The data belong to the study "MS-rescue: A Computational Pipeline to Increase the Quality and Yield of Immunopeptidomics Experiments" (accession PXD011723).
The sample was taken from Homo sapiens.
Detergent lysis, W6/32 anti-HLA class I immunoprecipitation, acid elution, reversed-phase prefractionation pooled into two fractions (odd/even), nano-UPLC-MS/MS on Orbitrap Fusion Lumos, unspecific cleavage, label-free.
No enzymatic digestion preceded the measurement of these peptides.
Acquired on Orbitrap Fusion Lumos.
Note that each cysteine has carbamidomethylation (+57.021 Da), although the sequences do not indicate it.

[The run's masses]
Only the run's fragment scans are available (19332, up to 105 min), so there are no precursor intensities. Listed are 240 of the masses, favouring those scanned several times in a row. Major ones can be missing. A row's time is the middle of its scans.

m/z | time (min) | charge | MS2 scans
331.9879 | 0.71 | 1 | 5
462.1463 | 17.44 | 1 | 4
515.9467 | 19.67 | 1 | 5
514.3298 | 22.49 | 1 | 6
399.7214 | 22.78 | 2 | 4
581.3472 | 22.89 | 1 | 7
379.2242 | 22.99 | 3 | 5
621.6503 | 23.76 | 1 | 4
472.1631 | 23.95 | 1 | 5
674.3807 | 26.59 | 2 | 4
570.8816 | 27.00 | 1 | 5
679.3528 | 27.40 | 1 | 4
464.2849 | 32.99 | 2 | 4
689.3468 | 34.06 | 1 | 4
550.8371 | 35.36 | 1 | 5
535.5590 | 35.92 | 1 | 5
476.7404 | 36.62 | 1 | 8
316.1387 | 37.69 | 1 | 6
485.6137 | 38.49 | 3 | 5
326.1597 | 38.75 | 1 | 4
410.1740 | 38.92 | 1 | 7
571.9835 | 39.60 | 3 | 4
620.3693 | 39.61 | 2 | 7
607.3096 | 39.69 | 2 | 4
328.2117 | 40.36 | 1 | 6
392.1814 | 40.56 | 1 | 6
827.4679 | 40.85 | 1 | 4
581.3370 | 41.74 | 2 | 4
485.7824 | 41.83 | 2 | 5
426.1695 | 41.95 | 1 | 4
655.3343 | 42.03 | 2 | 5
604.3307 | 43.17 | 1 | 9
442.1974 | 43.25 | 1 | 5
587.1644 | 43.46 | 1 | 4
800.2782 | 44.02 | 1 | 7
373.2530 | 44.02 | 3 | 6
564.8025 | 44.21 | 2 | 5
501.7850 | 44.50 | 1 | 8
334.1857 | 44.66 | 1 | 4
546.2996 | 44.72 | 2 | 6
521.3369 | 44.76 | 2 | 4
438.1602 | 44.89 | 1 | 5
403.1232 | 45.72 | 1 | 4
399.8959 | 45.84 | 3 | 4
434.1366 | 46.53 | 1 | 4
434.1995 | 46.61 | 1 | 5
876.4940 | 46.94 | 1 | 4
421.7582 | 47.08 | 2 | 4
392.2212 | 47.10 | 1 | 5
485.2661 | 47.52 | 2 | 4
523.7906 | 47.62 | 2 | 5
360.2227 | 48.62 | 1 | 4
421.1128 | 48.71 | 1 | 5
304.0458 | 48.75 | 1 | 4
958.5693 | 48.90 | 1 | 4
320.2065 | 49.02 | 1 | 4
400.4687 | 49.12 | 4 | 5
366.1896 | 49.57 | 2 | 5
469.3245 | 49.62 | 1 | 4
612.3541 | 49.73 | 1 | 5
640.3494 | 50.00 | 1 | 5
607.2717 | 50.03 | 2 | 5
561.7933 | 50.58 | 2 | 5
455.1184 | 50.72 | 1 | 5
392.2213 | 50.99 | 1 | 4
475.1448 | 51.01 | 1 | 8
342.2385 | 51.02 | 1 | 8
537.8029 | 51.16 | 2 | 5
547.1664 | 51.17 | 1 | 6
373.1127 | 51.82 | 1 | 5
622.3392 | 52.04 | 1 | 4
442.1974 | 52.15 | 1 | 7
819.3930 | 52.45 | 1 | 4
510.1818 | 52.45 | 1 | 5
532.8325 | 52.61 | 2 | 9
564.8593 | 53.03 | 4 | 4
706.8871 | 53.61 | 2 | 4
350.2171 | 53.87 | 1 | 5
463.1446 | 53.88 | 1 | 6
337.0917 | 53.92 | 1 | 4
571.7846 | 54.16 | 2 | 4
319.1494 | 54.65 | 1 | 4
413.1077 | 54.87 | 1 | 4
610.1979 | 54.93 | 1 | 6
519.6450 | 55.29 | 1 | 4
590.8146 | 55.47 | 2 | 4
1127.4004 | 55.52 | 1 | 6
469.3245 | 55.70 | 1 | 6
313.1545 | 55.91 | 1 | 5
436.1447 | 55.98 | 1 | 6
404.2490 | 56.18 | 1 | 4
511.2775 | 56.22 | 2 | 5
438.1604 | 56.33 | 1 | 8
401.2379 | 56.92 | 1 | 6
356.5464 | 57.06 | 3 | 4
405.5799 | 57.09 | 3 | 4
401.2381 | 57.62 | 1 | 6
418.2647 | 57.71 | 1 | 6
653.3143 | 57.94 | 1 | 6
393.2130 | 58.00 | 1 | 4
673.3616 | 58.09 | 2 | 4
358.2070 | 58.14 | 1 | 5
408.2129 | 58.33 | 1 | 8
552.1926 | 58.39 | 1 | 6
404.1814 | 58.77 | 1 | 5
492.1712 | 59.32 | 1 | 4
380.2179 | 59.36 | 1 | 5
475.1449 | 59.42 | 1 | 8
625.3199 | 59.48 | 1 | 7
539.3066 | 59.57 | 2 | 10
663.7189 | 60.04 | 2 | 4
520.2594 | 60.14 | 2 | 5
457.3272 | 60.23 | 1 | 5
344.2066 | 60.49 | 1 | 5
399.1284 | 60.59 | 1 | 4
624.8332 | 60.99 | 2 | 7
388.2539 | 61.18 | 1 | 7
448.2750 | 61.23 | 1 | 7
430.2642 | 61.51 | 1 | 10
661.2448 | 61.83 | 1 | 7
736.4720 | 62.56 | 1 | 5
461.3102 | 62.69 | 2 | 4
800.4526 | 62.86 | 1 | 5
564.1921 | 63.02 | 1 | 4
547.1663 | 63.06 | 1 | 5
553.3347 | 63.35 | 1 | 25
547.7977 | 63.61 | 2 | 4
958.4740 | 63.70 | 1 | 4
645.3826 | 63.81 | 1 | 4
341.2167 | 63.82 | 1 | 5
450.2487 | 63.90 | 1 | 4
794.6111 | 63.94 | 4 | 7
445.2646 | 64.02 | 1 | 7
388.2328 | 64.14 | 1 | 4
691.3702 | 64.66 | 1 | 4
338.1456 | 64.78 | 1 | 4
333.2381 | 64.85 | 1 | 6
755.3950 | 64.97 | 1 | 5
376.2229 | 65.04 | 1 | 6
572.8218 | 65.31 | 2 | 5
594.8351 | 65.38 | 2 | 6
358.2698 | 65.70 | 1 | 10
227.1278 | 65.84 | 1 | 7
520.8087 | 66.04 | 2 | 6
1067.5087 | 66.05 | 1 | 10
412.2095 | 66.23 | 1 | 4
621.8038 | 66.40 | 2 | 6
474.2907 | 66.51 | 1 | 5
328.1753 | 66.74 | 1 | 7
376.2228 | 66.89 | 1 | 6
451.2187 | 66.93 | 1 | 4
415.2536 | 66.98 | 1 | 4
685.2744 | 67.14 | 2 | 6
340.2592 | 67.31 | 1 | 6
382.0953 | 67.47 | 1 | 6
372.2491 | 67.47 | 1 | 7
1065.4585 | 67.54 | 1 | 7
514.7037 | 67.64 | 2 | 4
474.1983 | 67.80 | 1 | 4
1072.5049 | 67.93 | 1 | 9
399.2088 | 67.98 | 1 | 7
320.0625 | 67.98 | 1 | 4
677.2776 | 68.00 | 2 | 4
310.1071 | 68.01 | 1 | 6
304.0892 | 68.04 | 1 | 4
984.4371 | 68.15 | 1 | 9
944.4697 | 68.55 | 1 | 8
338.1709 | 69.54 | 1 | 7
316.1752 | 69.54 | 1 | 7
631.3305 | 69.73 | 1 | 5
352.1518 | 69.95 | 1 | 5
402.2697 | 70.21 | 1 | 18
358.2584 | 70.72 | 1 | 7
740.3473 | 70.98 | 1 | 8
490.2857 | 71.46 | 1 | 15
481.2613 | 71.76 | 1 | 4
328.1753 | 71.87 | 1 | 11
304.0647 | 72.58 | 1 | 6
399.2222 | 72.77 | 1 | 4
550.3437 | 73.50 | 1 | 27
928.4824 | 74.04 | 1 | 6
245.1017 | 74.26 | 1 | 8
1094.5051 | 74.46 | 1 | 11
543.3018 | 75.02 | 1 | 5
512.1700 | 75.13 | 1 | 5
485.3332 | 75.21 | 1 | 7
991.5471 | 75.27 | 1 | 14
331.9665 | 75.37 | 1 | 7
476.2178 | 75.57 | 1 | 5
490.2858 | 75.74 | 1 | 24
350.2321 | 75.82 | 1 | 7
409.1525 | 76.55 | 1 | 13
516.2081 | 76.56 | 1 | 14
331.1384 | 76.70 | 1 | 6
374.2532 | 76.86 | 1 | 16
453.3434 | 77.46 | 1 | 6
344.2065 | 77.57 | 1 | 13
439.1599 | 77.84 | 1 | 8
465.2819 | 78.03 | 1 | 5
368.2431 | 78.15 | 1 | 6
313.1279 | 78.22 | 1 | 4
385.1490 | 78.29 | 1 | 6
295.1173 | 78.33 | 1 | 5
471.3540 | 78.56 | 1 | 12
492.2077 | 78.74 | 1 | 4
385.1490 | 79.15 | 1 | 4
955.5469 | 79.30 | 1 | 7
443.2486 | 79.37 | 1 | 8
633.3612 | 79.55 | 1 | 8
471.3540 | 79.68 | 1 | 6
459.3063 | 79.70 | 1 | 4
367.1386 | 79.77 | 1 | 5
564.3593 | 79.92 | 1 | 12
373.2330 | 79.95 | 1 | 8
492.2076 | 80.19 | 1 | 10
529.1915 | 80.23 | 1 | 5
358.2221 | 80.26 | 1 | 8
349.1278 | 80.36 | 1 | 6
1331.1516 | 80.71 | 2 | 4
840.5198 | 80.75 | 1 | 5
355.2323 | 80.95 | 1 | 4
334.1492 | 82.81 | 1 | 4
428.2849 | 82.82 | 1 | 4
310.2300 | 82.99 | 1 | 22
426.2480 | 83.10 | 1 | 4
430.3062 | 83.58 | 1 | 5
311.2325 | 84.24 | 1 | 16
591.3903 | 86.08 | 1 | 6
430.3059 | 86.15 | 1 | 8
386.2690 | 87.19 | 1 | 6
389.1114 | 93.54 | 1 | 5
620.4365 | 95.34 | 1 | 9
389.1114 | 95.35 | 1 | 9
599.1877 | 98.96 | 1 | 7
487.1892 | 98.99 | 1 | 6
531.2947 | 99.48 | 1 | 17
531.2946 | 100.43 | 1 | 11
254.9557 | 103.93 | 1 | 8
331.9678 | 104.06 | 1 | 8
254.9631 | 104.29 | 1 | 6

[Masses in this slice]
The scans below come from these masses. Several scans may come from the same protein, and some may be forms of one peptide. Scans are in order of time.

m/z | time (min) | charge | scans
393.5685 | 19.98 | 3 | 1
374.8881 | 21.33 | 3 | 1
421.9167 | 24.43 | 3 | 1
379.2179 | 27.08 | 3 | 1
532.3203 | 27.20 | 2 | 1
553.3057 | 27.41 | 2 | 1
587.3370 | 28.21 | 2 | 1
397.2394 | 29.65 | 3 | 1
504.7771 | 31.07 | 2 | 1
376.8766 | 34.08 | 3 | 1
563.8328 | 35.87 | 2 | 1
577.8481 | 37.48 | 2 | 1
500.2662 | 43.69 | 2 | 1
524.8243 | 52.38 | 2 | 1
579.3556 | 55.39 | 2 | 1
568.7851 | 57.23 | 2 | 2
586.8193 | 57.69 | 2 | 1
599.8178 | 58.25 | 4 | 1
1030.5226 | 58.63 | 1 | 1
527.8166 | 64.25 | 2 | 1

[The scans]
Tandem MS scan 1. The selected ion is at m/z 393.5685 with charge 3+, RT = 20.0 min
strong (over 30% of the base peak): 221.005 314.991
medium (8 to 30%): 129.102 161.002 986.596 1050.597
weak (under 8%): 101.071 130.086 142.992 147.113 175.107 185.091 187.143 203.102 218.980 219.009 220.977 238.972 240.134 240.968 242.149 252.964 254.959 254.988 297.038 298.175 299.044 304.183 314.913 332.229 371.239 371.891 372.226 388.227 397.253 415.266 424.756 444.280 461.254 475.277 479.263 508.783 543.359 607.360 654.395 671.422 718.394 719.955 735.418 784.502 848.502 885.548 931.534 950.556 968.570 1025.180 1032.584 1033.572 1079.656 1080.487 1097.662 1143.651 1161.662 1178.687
Ion assignments:
101.071	immonium Q
129.102	y(1)-18
130.086	y(1)-17
147.113	y(1)
240.134	y(4)^2
304.183	y(5)^2
332.229	y(3)
415.266	y(4)-64
424.756	y(7)^2
444.280	b(4)
461.254	y(4)-18
475.277	y(8)^2
479.263	y(4)
543.359	y(5)-64
607.360	y(5)
671.422	y(6)-64
718.394	y(6)-17
735.418	y(6)
784.502	y(7)-64
848.502	y(7)
885.548	y(8)-64
931.534	y(8)-18
986.596	y(9)-64
1032.584	b(9)
1033.572	y(9)-17
1050.597	y(9)
1178.687	precursor
Putative peptide: KTTLQKM(ox)GKK
Reliability: confident, 99%
Protein: Chromobox protein homolog 3 (CBX3, Q13185)

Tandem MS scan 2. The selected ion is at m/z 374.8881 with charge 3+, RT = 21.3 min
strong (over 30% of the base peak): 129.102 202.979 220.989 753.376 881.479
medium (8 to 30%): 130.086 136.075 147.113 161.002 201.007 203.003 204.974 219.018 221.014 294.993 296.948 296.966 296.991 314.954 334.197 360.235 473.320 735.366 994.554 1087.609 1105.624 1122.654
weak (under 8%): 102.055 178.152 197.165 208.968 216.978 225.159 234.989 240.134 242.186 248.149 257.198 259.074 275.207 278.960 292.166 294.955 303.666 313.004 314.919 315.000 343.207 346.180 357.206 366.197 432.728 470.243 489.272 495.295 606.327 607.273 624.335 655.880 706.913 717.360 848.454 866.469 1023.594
Ion assignments:
102.055	immonium E
129.102	y(1)-18
130.086	y(1)-17
136.075	immonium Y
147.113	y(1)
225.159	b(2)-17
242.186	b(2)
248.149	y(4)^2
257.198	y(2)-18
275.207	y(2)
303.666	y(5)-18^2
432.728	y(7)-17^2
489.272	y(8)-17^2
495.295	y(4)
606.327	y(5)-18
624.335	y(5)
735.366	y(6)-18
753.376	y(6)
848.454	b(7)
881.479	y(7)
994.554	y(8)
1122.654	precursor
Putative peptide: KIKEEGYKK
Reliability: confident, 99%
Protein: Coiled-coil domain-containing protein 152 (CCDC152, Q4G0S7)

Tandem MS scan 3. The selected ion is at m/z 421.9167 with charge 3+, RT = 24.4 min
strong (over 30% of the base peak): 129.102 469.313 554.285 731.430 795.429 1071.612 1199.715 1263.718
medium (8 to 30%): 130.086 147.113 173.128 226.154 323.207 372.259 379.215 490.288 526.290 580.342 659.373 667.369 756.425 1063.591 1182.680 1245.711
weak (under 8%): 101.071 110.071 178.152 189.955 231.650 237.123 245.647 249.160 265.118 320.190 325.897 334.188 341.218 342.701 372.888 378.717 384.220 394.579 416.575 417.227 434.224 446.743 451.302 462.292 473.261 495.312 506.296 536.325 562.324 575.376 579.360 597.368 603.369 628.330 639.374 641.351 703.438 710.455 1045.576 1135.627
Ion assignments:
101.071	immonium Q
110.071	immonium H
129.102	y(1)-18
130.086	y(1)-17
147.113	y(1)
323.207	int(PPK)
334.188	b(5)^2
372.259	y(3)
417.227	b(3)
446.743	b(7)^2
451.302	y(4)-18
469.313	y(4)
490.288	b(4)-64
526.290	a(4)
554.285	b(4)
580.342	y(5)-17
597.368	y(5)
603.369	b(5)-64
639.374	a(5)
667.369	b(5)
710.455	y(6)
731.430	b(6)-64
795.429	b(6)
Putative peptide: RLM(ox)HIQPPKK
Reliability: confident, 99%
Protein: Mediator of RNA polymerase II transcription subunit 19 (MED19, A0JLT2)
Probably mixed in: KTYIPPKGETK (3+), giving y(4) 434.224, b(4) 506.296, y(6) 659.373, y(7) 756.425

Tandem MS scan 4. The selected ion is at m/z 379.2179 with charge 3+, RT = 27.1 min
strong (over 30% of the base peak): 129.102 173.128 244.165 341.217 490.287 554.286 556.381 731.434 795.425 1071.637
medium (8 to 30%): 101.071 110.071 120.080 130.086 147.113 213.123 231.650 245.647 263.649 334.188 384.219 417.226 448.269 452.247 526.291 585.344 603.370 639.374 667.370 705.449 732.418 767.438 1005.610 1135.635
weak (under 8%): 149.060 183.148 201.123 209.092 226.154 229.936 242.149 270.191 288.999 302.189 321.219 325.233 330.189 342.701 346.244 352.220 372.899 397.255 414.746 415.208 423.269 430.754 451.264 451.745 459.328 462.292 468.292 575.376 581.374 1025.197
Relative to scan 3, the neutral mass is about 128.10 Da lighter. Shared peaks include that scan's b(3), b(4), b(5), b(5)^2, b(6) and y(1). Moved by the same mass: scan 3's y(3) to 244.165 (y(2) here), y(4) to 341.217 (y(3) here).
Ion assignments:
101.071	immonium Q
110.071	immonium H
129.102	y(1)-18
130.086	y(1)-17
147.113	y(1)
226.154	y(2)-18
244.165	y(2)
270.191	b(2)
334.188	b(5)^2
341.217	y(3)
417.226	b(3)
451.264	y(4)-18
452.247	y(4)-17
490.287	b(4)-64
526.291	a(4)
554.286	b(4)
603.370	b(5)-64
639.374	a(5)
667.370	b(5)
731.434	b(6)-64
795.425	b(6)
1135.635	precursor
Putative peptide: RLM(ox)HIQPPK
Reliability: confident, 99%
Protein: Mediator of RNA polymerase II transcription subunit 19 (MED19, A0JLT2)

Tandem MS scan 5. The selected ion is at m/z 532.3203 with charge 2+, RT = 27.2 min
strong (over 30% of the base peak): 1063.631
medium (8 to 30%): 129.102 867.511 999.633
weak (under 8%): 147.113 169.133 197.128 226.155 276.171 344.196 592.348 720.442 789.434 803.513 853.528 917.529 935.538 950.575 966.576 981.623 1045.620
Ion assignments:
129.102	y(1)-18
147.113	y(1)
169.133	a(2)
197.128	b(2)
344.196	b(3)
592.348	y(5)
720.442	y(6)
789.434	b(7)
803.513	y(7)-64
853.528	b(8)-64
867.511	y(7)
917.529	b(8)
966.576	y(8)
1063.631	precursor
Putative peptide: PVFKGIM(ox)KK
Reliability: confident, 99%
Protein: ATP-dependent RNA helicase DDX54 (DDX54, Q8TDD1)

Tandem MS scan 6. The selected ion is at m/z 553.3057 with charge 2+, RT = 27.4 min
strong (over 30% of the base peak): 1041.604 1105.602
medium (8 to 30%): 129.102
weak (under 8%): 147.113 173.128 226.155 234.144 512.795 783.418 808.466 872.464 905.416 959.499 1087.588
Ion assignments:
129.102	y(1)-18
147.113	y(1)
234.144	y(2)
783.418	b(7)-18
808.466	b(8)-64
872.464	b(8)
959.499	b(9)
1105.602	precursor
Putative peptide: RILSPSM(ox)ASK
Reliability: tentative, 60%
Next best: something else (tentative, 40%)
Protein: Transforming acidic coiled-coil-containing protein 3 (TACC3, Q9Y6A5), if the peptide is right

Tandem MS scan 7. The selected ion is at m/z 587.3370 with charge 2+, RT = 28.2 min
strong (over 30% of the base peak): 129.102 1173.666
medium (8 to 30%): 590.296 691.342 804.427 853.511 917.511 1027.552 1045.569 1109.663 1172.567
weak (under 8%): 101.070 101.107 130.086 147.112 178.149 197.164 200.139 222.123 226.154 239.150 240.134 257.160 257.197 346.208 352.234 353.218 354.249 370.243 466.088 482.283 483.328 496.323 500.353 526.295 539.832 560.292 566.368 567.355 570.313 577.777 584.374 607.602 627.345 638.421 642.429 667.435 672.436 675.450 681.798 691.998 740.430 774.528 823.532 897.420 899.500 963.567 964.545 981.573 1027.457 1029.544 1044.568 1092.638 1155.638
Ion assignments:
101.070	immonium Q
101.107	a(1)
129.102	y(1)-18
130.086	y(1)-17
147.112	y(1)
239.150	b(2)-18
240.134	b(2)-17
257.160	b(2)
346.208	y(3)
352.234	b(3)-18
353.218	b(3)-17
370.243	b(3)
483.328	b(4)
526.295	y(5)-64
566.368	b(5)-18
584.374	b(5)
590.296	y(5)
627.345	y(6)-64
691.342	y(6)
740.430	y(7)-64
804.427	y(7)
853.511	y(8)-64
899.500	b(8)
917.511	y(8)
963.567	b(9)-64
981.573	y(9)-64
1027.552	b(9)
1045.569	y(9)
1173.666	precursor
Putative peptide: KQILTPM(ox)AQK
Reliability: confident, 99%
Protein: Pumilio homolog 3 (PUM3, Q15397)

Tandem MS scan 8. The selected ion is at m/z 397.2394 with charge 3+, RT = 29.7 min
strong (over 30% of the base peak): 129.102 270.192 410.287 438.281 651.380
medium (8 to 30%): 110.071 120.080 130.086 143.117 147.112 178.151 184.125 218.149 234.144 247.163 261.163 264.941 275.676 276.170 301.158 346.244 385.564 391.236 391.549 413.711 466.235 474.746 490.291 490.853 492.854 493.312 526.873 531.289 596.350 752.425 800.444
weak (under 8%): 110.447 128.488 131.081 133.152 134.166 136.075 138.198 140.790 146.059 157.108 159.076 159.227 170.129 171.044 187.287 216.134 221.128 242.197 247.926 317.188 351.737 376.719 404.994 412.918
Ion assignments:
120.080	immonium F
129.102	y(1)-18
130.086	y(1)-17
131.081	int(TG-28)
147.112	y(1)
159.076	int(TG)
184.125	b(3)^2
218.149	y(2)
242.197	a(2)
247.163	y(4)^2
261.163	b(5)-18^2
270.192	b(2)
276.170	int(FK)
317.188	y(6)-18^2
346.244	y(3)
376.719	y(7)^2
391.236	precursor-18^3
410.287	a(4)
438.281	b(4)
493.312	y(4)
596.350	b(6)
651.380	y(6)
752.425	y(7)
Putative peptide: RLPATGTFKAK
Reliability: confident, 99%
Protein: Period circadian protein homolog 1 (PER1, O15534)

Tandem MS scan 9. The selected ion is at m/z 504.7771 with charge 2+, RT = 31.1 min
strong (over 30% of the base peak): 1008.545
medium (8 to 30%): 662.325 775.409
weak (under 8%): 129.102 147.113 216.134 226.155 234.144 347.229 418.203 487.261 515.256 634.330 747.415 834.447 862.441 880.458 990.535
Ion assignments:
129.102	y(1)-18
147.113	y(1)
216.134	y(2)-18
234.144	y(2)
347.229	y(3)
418.203	b(4)
487.261	a(5)
515.256	b(5)
634.330	a(6)
662.325	b(6)
747.415	a(7)
775.409	b(7)
834.447	a(8)
862.441	b(8)
1008.545	precursor
Putative peptide: RSSSPFLSK
Reliability: confident, 99%
Protein: Cyclin-dependent kinase 12 (CDK12, Q9NYV4)

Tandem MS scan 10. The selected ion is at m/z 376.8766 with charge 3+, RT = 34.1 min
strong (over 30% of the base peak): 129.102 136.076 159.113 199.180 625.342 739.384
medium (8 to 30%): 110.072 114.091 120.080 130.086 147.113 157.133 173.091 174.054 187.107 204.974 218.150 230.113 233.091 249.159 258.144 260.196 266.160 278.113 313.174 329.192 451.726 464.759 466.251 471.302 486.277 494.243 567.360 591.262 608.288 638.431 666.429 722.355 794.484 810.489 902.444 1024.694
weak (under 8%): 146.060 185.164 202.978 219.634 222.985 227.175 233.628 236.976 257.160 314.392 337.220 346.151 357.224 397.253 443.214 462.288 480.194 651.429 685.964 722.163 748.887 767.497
Ion assignments:
110.072	immonium H
114.091	y(1)-18
136.076	immonium Y
199.180	a(2)
227.175	b(2)
260.196	y(2)
313.174	y(6)^2
397.253	y(3)
443.214	y(8)-17^2
451.726	y(8)^2
625.342	y(6)
722.355	y(7)-17
739.384	y(7)
902.444	y(8)
Putative peptide: IIYNGGNHKL
Reliability: confident, 99%
Protein: MYND-type zinc finger-containing chromatin reader ZMYND8 (ZMYND8, Q9ULU4)

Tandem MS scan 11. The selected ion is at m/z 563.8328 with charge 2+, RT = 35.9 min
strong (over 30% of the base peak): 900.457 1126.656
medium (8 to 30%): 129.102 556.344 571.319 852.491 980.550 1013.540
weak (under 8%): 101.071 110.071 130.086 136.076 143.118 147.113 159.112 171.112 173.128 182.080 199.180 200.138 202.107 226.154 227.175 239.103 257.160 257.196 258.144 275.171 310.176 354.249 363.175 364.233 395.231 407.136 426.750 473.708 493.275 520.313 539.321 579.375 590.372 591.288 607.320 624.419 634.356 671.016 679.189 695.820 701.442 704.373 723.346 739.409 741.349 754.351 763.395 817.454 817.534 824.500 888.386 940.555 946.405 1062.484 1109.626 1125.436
Ion assignments:
101.071	immonium Q
129.102	y(1)-18
130.086	y(1)-17
147.113	y(1)
159.112	a(2)
257.160	y(2)-18
258.144	y(2)-17
275.171	y(2)
426.750	b(8)^2
520.313	y(9)^2
539.321	y(5)-17
556.344	y(5)
571.319	b(5)
739.409	b(7)
824.500	a(8)
852.491	b(8)
940.555	y(8)
980.550	b(9)
1126.656	precursor
Putative peptide: SVLRDPALQK
Reliability: confident, 99%
Protein: Separin (ESPL1, Q14674)

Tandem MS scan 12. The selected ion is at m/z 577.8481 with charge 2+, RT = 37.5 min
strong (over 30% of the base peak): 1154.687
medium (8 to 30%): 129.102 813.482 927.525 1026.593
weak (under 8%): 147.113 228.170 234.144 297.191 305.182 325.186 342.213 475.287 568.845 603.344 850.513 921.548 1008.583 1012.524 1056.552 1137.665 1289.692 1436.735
Ion assignments:
129.102	y(1)-18
147.113	y(1)
228.170	b(2)
234.144	y(2)
305.182	y(3)
325.186	b(3)-17
342.213	b(3)
475.287	y(5)
568.845	precursor-18^2
603.344	y(6)
813.482	y(8)
850.513	b(8)
921.548	b(9)
927.525	y(9)
1008.583	b(10)
1026.593	y(10)
1154.687	precursor
Putative peptide: KVNPIQGLASK
Reliability: confident, 99%
Protein: Cytochrome c oxidase subunit 4 isoform 1, mitochondrial (COX4I1, P13073)

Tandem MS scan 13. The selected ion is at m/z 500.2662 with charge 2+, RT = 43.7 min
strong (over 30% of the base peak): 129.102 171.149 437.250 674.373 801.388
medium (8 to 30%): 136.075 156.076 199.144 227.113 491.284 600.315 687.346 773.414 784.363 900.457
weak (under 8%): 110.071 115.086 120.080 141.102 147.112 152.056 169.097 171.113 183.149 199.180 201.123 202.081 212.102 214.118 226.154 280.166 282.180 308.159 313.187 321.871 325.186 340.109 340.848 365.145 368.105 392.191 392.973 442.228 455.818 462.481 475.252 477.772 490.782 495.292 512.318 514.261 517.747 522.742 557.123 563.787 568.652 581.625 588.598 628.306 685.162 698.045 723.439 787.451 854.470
Ion assignments:
110.071	immonium H
136.075	immonium Y
156.076	y(1)
171.149	a(2)
199.144	b(2)
202.081	int(NS)
214.118	int(VN)
227.113	y(2)
282.180	int(PLA)
313.187	b(3)
365.145	int(NSY)
392.191	y(7)-18^2
437.250	y(4)
600.315	y(5)
687.346	y(6)
773.414	b(7)
784.363	y(7)-17
801.388	y(7)
900.457	y(8)
Putative peptide: VVNSYPLAH
Reliability: confident, 99%
Protein: Probable ATP-dependent RNA helicase DDX20 (DDX20, Q9UHI6)

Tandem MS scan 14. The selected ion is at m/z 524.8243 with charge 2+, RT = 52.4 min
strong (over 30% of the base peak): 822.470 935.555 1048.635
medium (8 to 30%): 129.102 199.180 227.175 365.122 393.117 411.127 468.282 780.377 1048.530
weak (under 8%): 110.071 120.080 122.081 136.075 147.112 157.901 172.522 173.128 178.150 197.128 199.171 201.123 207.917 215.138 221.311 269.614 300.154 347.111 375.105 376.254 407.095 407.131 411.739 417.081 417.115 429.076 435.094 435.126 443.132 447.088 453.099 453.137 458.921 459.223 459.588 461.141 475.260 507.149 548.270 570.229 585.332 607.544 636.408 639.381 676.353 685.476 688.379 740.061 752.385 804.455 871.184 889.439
Ion assignments:
120.080	immonium F
129.102	y(1)-18
147.112	y(1)
199.180	a(2)
227.175	b(2)
300.154	int(LGE)
376.254	y(3)
411.739	y(7)^2
468.282	y(8)^2
636.408	y(5)
804.455	y(7)-18
822.470	y(7)
935.555	y(8)
1048.635	precursor
Putative peptide: ILGELFTKK
Reliability: confident, 98%
Protein: Cyclin-dependent kinase 12 (CDK12, Q9NYV4) (or a close relative)

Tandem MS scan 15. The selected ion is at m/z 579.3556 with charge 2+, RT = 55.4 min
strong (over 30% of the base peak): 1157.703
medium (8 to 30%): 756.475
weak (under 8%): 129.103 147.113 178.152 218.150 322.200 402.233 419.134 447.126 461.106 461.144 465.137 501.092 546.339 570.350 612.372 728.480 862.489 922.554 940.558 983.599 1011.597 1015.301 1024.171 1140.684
Ion assignments:
129.103	y(1)-18
147.113	y(1)
218.150	y(2)
322.200	b(5)^2
402.233	y(4)
546.339	b(4)
570.350	precursor-18^2
612.372	y(6)
728.480	a(6)
756.475	b(6)
922.554	b(8)-18
940.558	b(8)
983.599	y(9)-18
1011.597	b(9)
1157.703	precursor
Putative peptide: RIYIPLPSAK
Reliability: confident, 99%
Protein: Katanin p60 ATPase-containing subunit A1 (KATNA1, O75449)

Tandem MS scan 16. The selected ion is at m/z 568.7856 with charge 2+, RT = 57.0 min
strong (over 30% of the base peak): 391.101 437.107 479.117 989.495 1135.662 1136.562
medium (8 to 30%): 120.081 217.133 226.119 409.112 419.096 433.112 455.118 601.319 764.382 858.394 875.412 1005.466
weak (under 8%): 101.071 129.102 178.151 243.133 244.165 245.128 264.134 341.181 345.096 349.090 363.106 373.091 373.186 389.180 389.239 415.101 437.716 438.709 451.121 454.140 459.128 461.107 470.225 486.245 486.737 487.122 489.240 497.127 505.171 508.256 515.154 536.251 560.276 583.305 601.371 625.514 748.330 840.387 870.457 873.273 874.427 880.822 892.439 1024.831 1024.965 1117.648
Ion assignments:
101.071	immonium Q
120.081	immonium F
217.133	a(2)
243.133	y(2)-18
245.128	b(2)
341.181	int(PDK)
373.186	b(3)
389.180	int(PQY)
389.239	y(3)
437.716	y(7)-18^2
470.225	int(PDKE)
486.245	y(8)-18^2
486.737	y(8)-17^2
508.256	a(4)
536.251	b(4)
560.276	precursor-17^2
583.305	y(5)-18
601.319	y(5)
748.330	b(6)
764.382	y(6)
874.427	y(7)-18
875.412	y(7)-17
892.439	y(7)
989.495	y(8)
1005.466	b(8)
1136.562	precursor
Putative peptide: FPQYPDKEL
Reliability: confident, 99%
Protein: CCR4-NOT transcription complex subunit 1 (CNOT1, A5YKK6)

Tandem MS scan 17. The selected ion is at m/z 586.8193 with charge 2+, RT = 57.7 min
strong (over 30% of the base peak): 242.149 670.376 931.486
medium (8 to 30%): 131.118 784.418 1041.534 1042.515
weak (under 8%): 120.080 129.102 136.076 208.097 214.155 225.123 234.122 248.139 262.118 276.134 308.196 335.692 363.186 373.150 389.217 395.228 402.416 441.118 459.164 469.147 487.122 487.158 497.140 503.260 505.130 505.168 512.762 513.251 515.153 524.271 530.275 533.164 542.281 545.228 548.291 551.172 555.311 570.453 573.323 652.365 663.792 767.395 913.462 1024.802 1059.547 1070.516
Ion assignments:
120.080	immonium F
129.102	y(1)-18
214.155	a(2)
225.123	b(2)-17
234.122	int(FN-28)
242.149	b(2)
248.139	int(QF-28)
262.118	int(FN)
276.134	int(QF)
308.196	int(PPL)
335.692	y(6)^2
363.186	y(3)
389.217	b(3)
395.228	int(PPLS)
503.260	b(4)
524.271	int(PPLSE)
530.275	y(9)^2
555.311	y(5)-18
573.323	y(5)
652.365	y(6)-18
670.376	y(6)
767.395	y(7)-17
784.418	y(7)
931.486	y(8)
1041.534	y(9)-18
1042.515	y(9)-17
1059.547	y(9)
Putative peptide: IQFNPPLSEK
Reliability: confident, 99%
Protein: Lysine-specific histone demethylase 2 (KDM1B, Q8NB78)

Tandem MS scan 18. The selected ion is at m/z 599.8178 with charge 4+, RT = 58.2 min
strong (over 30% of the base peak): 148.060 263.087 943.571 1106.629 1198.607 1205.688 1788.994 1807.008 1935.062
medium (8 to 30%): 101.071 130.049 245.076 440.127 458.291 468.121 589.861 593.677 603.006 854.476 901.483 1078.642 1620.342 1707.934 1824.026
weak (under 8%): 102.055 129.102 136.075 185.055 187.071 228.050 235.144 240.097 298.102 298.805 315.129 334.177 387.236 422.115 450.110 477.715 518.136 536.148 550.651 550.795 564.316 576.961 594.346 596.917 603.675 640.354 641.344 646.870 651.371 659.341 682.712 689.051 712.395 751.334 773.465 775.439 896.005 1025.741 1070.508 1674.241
Ion assignments:
101.071	immonium Q
102.055	immonium E
130.049	y(1)-18
136.075	immonium Y
148.060	y(1)
187.071	int(AD)
245.076	y(2)-18
263.087	y(2)
315.129	int(QAD)
334.177	int(GIY)
387.236	b(6)^2
594.346	b(10)-18^2
603.006	b(16)^3
646.870	b(11)^2
773.465	b(6)
775.439	b(13)^2
854.476	b(15)^2
943.571	b(8)
1078.642	a(9)
1106.629	b(9)
1707.934	b(15)
1788.994	b(16)-18
1807.008	b(16)
1935.062	b(17)
Putative peptide: IRKFLDGIYVSEKGTVQQADE
Reliability: confident, 99%
Protein: Large ribosomal subunit protein uL6 (RPL9, P32969)

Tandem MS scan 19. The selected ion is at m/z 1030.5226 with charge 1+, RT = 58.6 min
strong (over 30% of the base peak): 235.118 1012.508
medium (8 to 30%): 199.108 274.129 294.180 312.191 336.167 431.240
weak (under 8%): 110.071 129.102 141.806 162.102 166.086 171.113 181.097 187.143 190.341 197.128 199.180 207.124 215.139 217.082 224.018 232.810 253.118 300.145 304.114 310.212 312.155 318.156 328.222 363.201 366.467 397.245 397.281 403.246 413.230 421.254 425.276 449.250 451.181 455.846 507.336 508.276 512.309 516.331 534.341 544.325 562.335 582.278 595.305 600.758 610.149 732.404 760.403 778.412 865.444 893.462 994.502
Ion assignments:
110.071	immonium H
166.086	y(1)
171.113	int(PT-28)
181.097	int(PT-18)
187.143	int(TI-28)
197.128	int(TI-18)
199.108	int(PT)
207.124	a(2)
215.139	int(TI)
217.082	int(SE)
235.118	b(2)
253.118	y(2)
294.180	int(PTI-18)
304.114	int(SES)
310.212	int(TII-18)
312.191	int(PTI)
328.222	int(TII)
336.167	b(3)
421.254	a(4)
425.276	int(PTII)
431.240	b(4)-18
449.250	b(4)
451.181	y(4)-18
512.309	int(PTIIS)
534.341	a(5)
544.325	b(5)-18
562.335	b(5)
582.278	y(5)
760.403	b(7)-18
778.412	b(7)
865.444	b(8)
893.462	y(8)
1012.508	precursor-18
Putative peptide: HPTIISESF
Reliability: confident, 99%
Protein: T-complex protein 1 subunit delta (CCT4, P50991)

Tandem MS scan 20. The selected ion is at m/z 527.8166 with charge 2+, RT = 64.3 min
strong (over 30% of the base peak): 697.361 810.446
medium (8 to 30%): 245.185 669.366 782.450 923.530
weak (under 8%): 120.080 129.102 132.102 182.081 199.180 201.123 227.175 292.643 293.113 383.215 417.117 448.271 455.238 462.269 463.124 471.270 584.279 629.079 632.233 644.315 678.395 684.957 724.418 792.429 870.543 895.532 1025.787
Ion assignments:
132.102	y(1)
227.175	y(2)-18
245.185	y(2)
292.643	b(5)^2
455.238	b(4)
462.269	b(8)^2
584.279	b(5)
669.366	a(6)
697.361	b(6)
782.450	a(7)
792.429	b(7)-18
810.446	b(7)
870.543	y(7)
895.532	a(8)
923.530	b(8)
Putative peptide: SPNREIIIL
Reliability: confident, 99%
Protein: Triacylglycerol hydrolase DDHD2 (DDHD2, O94830)

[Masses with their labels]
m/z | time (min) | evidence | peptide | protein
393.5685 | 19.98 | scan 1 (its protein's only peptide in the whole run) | KTTLQKM(ox)GKK | CBX3 (rests on one peptide)
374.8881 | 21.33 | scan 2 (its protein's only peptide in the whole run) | KIKEEGYKK | CCDC152 (rests on one peptide)
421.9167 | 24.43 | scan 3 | RLM(ox)HIQPPKK | MED19
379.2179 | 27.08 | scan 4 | RLM(ox)HIQPPK | MED19
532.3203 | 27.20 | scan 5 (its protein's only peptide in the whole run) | PVFKGIM(ox)KK | DDX54 (rests on one peptide)
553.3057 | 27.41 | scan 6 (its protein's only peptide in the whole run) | RILSPSM(ox)ASK (uncertain) | TACC3, if the peptide is right (rests on one peptide)
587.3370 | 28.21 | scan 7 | KQILTPM(ox)AQK | PUM3
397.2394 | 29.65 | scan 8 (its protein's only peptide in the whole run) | RLPATGTFKAK | PER1 (rests on one peptide)
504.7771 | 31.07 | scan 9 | RSSSPFLSK | CDK12
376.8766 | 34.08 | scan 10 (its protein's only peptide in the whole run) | IIYNGGNHKL | ZMYND8 (rests on one peptide)
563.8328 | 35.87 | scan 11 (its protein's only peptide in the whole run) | SVLRDPALQK | ESPL1 (rests on one peptide)
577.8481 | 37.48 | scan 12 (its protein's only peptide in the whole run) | KVNPIQGLASK | COX4I1 (rests on one peptide)
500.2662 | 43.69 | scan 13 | VVNSYPLAH | DDX20
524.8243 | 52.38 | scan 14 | ILGELFTKK | CDK12 (or a close relative)
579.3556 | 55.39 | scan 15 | RIYIPLPSAK | KATNA1
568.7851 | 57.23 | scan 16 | FPQYPDKEL | CNOT1
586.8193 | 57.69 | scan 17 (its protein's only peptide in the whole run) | IQFNPPLSEK | KDM1B (rests on one peptide)
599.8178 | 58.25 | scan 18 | IRKFLDGIYVSEKGTVQQADE | RPL9
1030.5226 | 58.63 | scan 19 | HPTIISESF | CCT4
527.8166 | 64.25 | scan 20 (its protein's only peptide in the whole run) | SPNREIIIL | DDHD2 (rests on one peptide)

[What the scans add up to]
- Scans 3 and 4: 2 peptides of Mediator of RNA polymerase II transcription subunit 19 (MED19, A0JLT2). These scans cover residues 164-173 of its 244 residues.
- Scans 9 and 14: 2 peptides of Cyclin-dependent kinase 12 (CDK12, Q9NYV4). These scans cover residues 331-339 and 925-933 of its 1490 residues. 1 of the peptides could also come from a close relative.